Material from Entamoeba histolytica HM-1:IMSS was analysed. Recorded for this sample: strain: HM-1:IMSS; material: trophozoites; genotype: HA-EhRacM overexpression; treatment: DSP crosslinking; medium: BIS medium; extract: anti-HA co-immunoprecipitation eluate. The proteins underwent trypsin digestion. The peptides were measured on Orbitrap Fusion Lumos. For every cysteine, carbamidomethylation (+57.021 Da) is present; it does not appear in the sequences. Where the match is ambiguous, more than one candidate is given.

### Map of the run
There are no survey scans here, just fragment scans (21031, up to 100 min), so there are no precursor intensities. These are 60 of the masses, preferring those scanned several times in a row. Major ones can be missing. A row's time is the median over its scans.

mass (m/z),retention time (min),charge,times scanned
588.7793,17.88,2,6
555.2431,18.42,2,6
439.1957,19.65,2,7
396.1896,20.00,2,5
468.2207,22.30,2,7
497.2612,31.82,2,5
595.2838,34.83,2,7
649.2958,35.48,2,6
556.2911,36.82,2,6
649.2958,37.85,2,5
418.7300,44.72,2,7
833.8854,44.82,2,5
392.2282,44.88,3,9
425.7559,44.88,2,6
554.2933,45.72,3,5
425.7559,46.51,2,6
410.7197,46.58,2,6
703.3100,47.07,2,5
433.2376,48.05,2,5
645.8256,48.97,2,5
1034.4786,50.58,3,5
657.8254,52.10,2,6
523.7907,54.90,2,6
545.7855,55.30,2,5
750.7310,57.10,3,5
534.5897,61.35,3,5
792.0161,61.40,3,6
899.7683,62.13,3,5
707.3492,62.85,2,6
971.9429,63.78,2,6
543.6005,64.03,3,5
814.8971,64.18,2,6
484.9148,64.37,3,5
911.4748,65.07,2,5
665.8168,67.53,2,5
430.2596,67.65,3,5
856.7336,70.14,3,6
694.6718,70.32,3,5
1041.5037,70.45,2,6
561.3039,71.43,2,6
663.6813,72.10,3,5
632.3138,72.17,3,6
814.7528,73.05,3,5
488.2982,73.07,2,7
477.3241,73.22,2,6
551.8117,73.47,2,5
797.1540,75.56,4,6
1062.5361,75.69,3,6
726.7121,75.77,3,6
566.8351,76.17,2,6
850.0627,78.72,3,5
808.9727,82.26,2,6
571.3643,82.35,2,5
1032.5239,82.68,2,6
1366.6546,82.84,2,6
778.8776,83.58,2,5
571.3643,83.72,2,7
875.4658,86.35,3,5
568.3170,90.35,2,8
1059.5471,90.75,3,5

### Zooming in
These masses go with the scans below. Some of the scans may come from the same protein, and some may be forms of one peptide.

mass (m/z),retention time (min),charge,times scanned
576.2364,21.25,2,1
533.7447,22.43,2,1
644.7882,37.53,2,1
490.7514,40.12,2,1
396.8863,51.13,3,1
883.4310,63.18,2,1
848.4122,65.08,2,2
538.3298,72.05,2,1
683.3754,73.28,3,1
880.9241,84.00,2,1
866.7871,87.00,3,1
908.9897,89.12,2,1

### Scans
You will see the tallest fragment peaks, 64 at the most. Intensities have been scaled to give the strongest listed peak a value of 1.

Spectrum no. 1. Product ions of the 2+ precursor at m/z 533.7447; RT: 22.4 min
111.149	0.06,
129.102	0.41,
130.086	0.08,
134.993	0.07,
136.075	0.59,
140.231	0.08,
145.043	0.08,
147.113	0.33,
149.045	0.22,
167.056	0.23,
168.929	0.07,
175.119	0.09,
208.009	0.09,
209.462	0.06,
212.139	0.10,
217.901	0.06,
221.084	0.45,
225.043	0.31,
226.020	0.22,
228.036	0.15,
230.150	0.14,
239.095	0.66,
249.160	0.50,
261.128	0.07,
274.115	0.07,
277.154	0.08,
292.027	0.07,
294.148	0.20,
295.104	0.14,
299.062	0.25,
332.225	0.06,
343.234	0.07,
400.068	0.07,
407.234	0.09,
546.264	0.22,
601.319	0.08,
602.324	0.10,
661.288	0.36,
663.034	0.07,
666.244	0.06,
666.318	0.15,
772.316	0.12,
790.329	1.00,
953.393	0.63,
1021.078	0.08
Leading candidate: IYEDEQNR
Reliability: 99%
Fragment ions:
immonium Y	136.075
y1	175.119
a2	249.160
b2	277.154
y4	546.264
y5	661.288
y6-H2O	772.316
y6	790.329
y7	953.393

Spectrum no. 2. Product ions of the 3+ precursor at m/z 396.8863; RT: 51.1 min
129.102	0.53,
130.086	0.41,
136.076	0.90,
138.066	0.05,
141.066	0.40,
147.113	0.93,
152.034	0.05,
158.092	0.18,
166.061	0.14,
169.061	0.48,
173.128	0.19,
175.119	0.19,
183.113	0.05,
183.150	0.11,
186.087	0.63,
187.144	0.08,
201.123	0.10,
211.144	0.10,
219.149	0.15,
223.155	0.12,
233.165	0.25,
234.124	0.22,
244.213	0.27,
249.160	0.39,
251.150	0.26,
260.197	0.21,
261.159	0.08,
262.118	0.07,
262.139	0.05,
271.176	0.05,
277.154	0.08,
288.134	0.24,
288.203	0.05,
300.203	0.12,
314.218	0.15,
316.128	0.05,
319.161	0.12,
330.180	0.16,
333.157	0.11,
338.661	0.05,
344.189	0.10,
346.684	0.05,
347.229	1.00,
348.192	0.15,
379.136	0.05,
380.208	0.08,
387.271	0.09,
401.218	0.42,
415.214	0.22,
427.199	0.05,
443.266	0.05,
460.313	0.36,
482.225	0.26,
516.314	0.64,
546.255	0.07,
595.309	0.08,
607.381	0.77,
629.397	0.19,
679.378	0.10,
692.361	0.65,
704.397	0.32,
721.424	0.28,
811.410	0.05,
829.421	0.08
Leading candidate: VFLHPIYGDK
Reliability: 99%
Fragment ions:
y1-H2O	129.102
y1-NH3	130.086
immonium Y	136.076
y1	147.113
a2	219.149
y2	262.139
y3	319.161
y6(2+)	346.684
y7(2+)	415.214
y4	482.225
int(PIYGD)	546.255
y5	595.309
y6	692.361
y7-H2O	811.410
y7	829.421
Probable second peptide in the scan: ANFISIK, charge 2, m/z 396.73; its peaks: b2 186.087, y2 260.197, b3 333.157, y3 347.229, y4 460.313, y5 607.381, y6 721.424

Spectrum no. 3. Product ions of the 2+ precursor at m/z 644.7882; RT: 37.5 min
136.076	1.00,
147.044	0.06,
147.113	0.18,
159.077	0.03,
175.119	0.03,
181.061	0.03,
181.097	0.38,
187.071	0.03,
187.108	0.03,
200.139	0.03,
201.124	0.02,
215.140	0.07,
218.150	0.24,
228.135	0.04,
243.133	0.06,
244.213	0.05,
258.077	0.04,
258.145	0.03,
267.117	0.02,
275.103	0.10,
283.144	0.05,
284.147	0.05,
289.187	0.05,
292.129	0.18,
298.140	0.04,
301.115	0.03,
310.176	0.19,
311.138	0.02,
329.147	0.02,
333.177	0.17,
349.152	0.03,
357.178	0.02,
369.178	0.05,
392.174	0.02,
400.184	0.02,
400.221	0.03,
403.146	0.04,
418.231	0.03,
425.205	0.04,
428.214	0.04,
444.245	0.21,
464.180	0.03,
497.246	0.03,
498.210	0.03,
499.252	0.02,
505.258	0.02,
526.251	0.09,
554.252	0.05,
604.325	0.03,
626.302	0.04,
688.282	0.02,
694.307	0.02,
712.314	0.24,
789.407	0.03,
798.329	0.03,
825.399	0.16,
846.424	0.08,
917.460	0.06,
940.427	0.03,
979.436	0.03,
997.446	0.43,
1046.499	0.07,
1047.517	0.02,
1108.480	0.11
Leading candidate: YQGDIGETDYK
Reliability: 99%
Fragment ions:
immonium Y	136.076
y1	147.113
int(GE-CO)	159.077
int(GE)	187.071
b2-NH3	275.103
b2	292.129
int(QGD)	301.115
y2	310.176
b3	349.152
int(GETD)	403.146
y3	425.205
b4	464.180
y4	526.251
y10-H2O(2+)	554.252
y6-H2O	694.307
y6	712.314
y7	825.399
y8	940.427
y9-H2O	979.436
y9	997.446
y10-NH3	1108.480
Probable second peptide in the scan: IEEAGGQVICGR, charge 2, m/z 644.82; its peaks: y1 175.119, b2 243.133, y3 392.174, y4 505.258, y5 604.325, y7 789.407, y8 846.424, y9 917.460, y10 1046.499

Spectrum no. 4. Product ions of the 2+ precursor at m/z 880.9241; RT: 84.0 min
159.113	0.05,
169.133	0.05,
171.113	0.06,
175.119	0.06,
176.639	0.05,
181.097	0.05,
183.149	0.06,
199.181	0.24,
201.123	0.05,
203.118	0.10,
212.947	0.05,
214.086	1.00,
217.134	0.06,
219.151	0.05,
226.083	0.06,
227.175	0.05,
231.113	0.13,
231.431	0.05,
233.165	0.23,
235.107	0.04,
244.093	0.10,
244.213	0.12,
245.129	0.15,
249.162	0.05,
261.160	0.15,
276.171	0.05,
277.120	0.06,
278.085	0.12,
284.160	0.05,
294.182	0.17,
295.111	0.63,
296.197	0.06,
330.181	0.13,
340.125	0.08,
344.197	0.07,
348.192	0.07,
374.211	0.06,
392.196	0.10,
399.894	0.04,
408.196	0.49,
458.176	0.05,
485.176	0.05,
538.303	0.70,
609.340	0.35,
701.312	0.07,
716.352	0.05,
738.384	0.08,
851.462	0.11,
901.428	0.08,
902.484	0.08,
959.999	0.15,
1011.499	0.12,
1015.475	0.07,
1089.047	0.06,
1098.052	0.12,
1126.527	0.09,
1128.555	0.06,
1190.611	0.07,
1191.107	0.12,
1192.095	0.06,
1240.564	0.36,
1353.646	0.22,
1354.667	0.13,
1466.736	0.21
Leading candidate: FM(+15.99)LINDCLEAPFFK
Reliability: 99%
Fragment ions:
int(LI-CO)	199.181
int(PF-CO)	217.134
int(LI)	227.175
b2-CH4SO	231.113
int(PF)	245.129
y2-H2O	276.171
y2	294.182
b2	295.111
b3-CH4SO	344.197
int(M(+15.99)LI)	374.211
int(PFF)	392.196
b3	408.196
y4	538.303
y5	609.340
y6	738.384
y7	851.462
y8	1011.499
y9	1126.527
y10	1240.564
y11	1353.646
y12	1466.736

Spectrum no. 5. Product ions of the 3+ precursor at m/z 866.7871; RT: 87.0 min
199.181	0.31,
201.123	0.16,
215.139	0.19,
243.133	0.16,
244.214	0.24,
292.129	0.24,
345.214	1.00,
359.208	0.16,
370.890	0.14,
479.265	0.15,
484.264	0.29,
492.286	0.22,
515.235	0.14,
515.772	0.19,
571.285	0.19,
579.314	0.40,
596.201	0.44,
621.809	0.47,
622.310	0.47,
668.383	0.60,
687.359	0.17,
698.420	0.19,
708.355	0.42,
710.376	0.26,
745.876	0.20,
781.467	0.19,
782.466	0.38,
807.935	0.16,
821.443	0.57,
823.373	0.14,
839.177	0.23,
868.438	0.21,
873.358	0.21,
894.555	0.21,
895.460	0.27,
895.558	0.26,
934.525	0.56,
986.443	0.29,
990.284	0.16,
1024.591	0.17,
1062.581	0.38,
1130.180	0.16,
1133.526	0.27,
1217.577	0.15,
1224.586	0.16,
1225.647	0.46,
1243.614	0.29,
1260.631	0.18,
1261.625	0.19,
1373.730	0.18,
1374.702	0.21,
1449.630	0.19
Leading candidate: LIDRPDQGYTTLYQLIESFPTK
Reliability: 99%
Fragment ions:
a2	199.181
int(TL)	215.139
int(IE)	243.133
int(YQ)	292.129
y3	345.214
y4	492.286
b10-H2O(2+)	571.285
y5	579.314
b11-H2O(2+)	621.809
b11-NH3(2+)	622.310
b12(2+)	687.359
y6	708.355
b6	710.376
y7	821.443
b8	895.460
y8	934.525
y9	1062.581
y10	1225.647
b11-NH3	1243.614
b11	1260.631
b11 isotope	1261.625

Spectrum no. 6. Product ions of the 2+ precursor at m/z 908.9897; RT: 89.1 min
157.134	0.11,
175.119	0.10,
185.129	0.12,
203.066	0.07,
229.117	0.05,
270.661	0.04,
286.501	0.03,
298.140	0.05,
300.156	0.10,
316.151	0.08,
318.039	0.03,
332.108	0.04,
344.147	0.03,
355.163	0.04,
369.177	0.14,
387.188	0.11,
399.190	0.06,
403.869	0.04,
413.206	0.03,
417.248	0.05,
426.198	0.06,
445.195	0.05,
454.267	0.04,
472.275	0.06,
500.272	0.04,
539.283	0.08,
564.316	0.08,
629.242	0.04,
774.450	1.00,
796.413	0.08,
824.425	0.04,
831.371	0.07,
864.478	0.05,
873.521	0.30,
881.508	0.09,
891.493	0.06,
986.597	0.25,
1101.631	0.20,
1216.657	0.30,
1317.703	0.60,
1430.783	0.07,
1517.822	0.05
Leading candidate: ALDSLTDDLVPIFLER
Reliability: 99%
Fragment ions:
a2	157.134
y1	175.119
b2	185.129
int(DS)	203.066
int(LD)	229.117
int(LDS-H2O)	298.140
b3	300.156
int(LDS)	316.151
int(TDD)	332.108
int(DDL)	344.147
b4-H2O	369.177
b4	387.188
y3	417.248
int(LTDD)	445.195
a5	472.275
b5	500.272
y4	564.316
y6	774.450
b8	831.371
y7	873.521
y8	986.597
y9	1101.631
y10	1216.657
y11	1317.703
y12	1430.783
y13	1517.822

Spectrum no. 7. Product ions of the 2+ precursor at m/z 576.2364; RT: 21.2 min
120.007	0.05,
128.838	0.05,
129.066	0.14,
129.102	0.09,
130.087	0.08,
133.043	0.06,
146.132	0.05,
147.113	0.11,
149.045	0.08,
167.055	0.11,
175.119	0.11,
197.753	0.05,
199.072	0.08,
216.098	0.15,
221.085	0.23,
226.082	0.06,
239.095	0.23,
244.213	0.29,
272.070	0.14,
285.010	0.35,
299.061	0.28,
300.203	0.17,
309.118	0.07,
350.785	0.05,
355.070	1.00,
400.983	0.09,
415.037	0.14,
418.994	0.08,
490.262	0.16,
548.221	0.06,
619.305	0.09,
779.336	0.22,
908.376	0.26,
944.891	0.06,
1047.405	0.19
Leading candidate: NEECESVER
Reliability: 99%
Fragment ions:
immonium C(cam)	133.043
y1	175.119
a2	216.098
b2-H2O	226.082
y4	490.262
y5	619.305
y6	779.336
y7	908.376

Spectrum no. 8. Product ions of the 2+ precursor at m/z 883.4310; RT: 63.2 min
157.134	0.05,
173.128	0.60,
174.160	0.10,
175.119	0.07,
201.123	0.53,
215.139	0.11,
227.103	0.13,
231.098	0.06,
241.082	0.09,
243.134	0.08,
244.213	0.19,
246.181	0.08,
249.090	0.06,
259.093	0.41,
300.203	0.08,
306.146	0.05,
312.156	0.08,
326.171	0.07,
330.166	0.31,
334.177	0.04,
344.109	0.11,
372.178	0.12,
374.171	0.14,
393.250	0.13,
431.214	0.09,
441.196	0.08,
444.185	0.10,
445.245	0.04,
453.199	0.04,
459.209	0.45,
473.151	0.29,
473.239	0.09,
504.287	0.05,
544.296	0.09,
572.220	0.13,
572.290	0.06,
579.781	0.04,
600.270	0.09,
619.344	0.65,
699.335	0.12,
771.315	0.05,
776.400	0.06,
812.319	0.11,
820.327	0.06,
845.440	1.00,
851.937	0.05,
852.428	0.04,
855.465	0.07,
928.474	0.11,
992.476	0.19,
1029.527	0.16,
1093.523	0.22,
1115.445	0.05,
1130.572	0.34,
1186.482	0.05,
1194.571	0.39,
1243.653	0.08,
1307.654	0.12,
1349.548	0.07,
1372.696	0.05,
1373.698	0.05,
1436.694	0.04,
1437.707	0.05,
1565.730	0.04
Leading candidate: SLEEITTM(+15.99)PEPEFVK
Reliability: 99%
Fragment ions:
a2	173.128
b2	201.123
int(IT)	215.139
int(PE)	227.103
int(EE-CO)	231.098
int(EE-H2O)	241.082
int(LE)	243.134
y2	246.181
int(TM(+15.99))	249.090
int(EE)	259.093
b3-H2O	312.156
b3	330.166
int(LEE)	372.178
int(PEF)	374.171
y3	393.250
a4	431.214
b4-H2O	441.196
int(PEPE)	453.199
b4	459.209
int(PEFV)	473.239
y4-H2O	504.287
a5	544.296
b5	572.290
int(PEPEF)	600.270
y5	619.344
int(PEPEFV)	699.335
y7	845.440
y8-CH4SO	928.474
y8	992.476
y9-CH4SO	1029.527
y9	1093.523
y10-CH4SO	1130.572
y10	1194.571
y11-CH4SO	1243.653
y11	1307.654
y12-CH4SO	1372.696
y12-CH4SO isotope	1373.698
y12	1436.694
y12 isotope	1437.707
y13	1565.730

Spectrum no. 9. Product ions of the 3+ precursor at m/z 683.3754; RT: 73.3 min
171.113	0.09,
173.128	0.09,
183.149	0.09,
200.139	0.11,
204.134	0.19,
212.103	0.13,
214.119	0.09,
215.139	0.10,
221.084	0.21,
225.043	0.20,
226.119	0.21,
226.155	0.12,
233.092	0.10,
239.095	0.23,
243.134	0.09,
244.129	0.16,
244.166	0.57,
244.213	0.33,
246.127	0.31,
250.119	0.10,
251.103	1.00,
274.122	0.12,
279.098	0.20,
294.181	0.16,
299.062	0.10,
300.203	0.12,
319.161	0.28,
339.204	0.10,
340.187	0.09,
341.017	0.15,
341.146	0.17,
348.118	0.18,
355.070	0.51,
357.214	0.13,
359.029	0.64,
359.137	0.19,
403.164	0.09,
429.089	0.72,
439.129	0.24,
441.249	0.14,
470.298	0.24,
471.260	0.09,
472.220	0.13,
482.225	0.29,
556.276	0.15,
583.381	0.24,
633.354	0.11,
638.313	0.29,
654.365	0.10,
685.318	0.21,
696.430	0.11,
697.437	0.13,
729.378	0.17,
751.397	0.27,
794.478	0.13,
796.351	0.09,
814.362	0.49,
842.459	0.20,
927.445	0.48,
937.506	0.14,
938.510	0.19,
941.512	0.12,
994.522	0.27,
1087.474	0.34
Leading candidate: DKIILPNM(+15.99)IGSVIGVYN(+0.98)GK
Reliability: 99%
Fragment ions:
y2	204.134
b2-H2O	226.119
b2	244.129
y3	319.161
b3-H2O	339.204
b3-NH3	340.187
b3	357.214
int(PNM(+15.99))	359.137
b4	470.298
b8(2+)	471.260
int(LPNM(+15.99))	472.220
y4	482.225
b5	583.381
y6	638.313
y7	751.397
b7	794.478
y9	937.506
b8	941.512
y10	994.522

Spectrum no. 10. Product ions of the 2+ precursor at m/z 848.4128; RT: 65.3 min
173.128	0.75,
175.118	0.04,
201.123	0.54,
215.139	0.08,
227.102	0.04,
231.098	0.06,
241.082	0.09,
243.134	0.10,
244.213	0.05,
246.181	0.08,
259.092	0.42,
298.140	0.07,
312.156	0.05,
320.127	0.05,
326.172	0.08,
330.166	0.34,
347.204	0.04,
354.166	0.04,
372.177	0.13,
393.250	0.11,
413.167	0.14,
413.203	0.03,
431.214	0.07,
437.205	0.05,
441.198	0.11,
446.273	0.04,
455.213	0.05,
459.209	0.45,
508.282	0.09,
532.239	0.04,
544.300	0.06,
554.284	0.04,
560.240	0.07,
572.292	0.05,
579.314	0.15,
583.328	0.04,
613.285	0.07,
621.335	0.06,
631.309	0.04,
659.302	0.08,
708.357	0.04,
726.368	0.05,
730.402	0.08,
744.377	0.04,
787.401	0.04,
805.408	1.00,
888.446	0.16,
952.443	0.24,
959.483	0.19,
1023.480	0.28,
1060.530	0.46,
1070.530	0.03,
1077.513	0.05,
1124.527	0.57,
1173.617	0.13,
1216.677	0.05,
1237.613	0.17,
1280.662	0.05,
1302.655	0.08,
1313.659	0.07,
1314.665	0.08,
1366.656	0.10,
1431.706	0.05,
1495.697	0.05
Leading candidate: SLEEITAM(+15.99)PEADFVK
Reliability: 99%
Fragment ions:
a2	173.128
b2	201.123
int(IT)	215.139
int(PE)	227.102
int(EE-CO)	231.098
int(EE-H2O)	241.082
int(LE)	243.134
y2	246.181
int(EE)	259.092
int(PEA)	298.140
b3-H2O	312.156
int(TAM(+15.99))	320.127
b3	330.166
int(LEE-H2O)	354.166
int(LEE)	372.177
y3	393.250
int(PEAD)	413.167
a4	431.214
b4-H2O	441.198
b4	459.209
a5	544.300
b5-H2O	554.284
b5	572.292
y5	579.314
int(PEADFV)	659.302
y6	708.357
b7-H2O	726.368
b7	744.377
y7-H2O	787.401
y7	805.408
y8-CH4SO	888.446
y8	952.443
y9-CH4SO	959.483
y9	1023.480
y10-CH4SO	1060.530
y10	1124.527
y11-CH4SO	1173.617
y11	1237.613
y12-CH4SO	1302.655
y12	1366.656
y13-CH4SO	1431.706
y13	1495.697

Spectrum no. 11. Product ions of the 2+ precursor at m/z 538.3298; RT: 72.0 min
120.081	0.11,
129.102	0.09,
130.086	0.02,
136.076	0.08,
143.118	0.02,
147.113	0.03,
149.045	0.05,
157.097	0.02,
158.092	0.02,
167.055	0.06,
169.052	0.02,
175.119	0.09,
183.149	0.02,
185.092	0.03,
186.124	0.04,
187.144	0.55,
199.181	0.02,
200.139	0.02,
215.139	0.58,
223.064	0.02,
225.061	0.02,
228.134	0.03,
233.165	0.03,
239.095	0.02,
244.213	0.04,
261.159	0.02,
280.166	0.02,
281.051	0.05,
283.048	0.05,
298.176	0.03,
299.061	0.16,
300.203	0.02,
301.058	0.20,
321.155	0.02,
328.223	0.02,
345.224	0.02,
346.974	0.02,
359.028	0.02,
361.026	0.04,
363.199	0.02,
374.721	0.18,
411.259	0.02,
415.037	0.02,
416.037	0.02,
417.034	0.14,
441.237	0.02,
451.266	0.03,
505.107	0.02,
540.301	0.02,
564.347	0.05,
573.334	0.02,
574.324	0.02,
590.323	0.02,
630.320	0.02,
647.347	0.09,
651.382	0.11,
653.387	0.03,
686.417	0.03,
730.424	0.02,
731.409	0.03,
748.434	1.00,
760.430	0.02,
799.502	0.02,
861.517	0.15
Leading candidate: TLIPSLLYR
Reliability: 99%
Fragment ions:
immonium Y	136.076
int(PS-CO)	157.097
y1-NH3	158.092
y1	175.119
int(PS)	185.092
a2	187.144
b2	215.139
int(IPS-H2O)	280.166
int(IPS)	298.176
y2-NH3	321.155
b3	328.223
y6(2+)	374.721
int(LIPS)	411.259
y3	451.266
y4	564.347
int(PSLLY)	574.324
y5	651.382
y6-H2O	730.424
y6-NH3	731.409
y6	748.434
y7	861.517

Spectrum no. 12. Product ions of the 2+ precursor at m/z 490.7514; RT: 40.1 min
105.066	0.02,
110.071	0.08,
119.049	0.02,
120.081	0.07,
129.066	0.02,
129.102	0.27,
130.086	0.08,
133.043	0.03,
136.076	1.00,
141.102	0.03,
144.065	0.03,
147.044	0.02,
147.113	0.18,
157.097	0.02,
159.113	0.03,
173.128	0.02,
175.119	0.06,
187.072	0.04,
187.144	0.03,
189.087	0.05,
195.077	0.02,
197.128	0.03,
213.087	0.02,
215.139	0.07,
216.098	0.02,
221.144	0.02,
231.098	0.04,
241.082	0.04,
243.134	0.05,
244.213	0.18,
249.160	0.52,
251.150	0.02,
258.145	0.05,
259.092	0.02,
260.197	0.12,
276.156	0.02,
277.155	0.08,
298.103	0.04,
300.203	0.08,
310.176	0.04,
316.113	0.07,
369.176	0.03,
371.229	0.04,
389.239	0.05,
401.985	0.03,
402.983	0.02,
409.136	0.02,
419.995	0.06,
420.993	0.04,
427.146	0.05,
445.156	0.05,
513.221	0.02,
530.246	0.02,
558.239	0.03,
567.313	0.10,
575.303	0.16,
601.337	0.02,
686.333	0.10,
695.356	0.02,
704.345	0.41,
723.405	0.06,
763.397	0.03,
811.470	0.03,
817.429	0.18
Leading candidate: YLEGEELK
Reliability: 99%
Fragment ions:
y1-H2O	129.102
y1-NH3	130.086
immonium Y	136.076
y1	147.113
int(EG)	187.072
int(LE-CO)	215.139
int(EE-CO)	231.098
int(EE-H2O)	241.082
int(LE)	243.134
a2	249.160
int(EE)	259.092
y2	260.197
b2	277.155
int(EGE-H2O)	298.103
int(EGE)	316.113
y3-H2O	371.229
y3	389.239
int(EGEE)	445.156
y5	575.303
y6-H2O	686.333
y6	704.345
y7	817.429

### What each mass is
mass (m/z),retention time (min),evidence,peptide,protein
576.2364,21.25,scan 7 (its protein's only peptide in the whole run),NEECESVER,C2 domain containing protein (C4LT08) (rests on one peptide)
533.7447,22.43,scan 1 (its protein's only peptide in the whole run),IYEDEQNR,"Transcription initiation factorTFIID subunitTaf73, putative (C4M743) (rests on one peptide)"
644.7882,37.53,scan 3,YQGDIGETDYK,Sulfotransferase (C4M8L9)
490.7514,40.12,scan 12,YLEGEELK,Sulfotransferase (C4M8L9)
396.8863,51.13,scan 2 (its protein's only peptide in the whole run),VFLHPIYGDK,Leucine-rich repeat containing protein (C4M2C1) (rests on one peptide)
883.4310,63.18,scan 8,SLEEITTM(+15.99)PEPEFVK,"a variant or close relative of 40S ribosomal protein S15, putative (C4M0C6)"
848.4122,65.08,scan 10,SLEEITAM(+15.99)PEADFVK,"40S ribosomal protein S15, putative (C4M0C6)"
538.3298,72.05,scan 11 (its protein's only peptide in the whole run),TLIPSLLYR,Uncharacterized protein (C4M0L6) (rests on one peptide)
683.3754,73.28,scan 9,DKIILPNM(+15.99)IGSVIGVYN(+0.98)GK,"40S ribosomal protein S15, putative (C4M0C6)"
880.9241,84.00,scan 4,FM(+15.99)LINDCLEAPFFK,Sulfotransferase (C4M8L9)
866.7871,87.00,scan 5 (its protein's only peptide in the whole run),LIDRPDQGYTTLYQLIESFPTK,"Long-chain-fatty-acid--CoA ligase, putative (C4MB19) (rests on one peptide)"
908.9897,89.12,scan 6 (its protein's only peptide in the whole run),ALDSLTDDLVPIFLER,Uncharacterized protein (C4LX73) (rests on one peptide)

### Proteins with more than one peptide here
- Scans 3, 4 and 12: 3 peptides of Sulfotransferase (EHI_090430, C4M8L9). These scans cover residues 59-72, 112-119 and 314-324 of its 446 residues.
- Scans 8, 9 and 10: 3 peptides of 40S ribosomal protein S15, putative (EHI_064570, C4M0C6) or of its close relatives.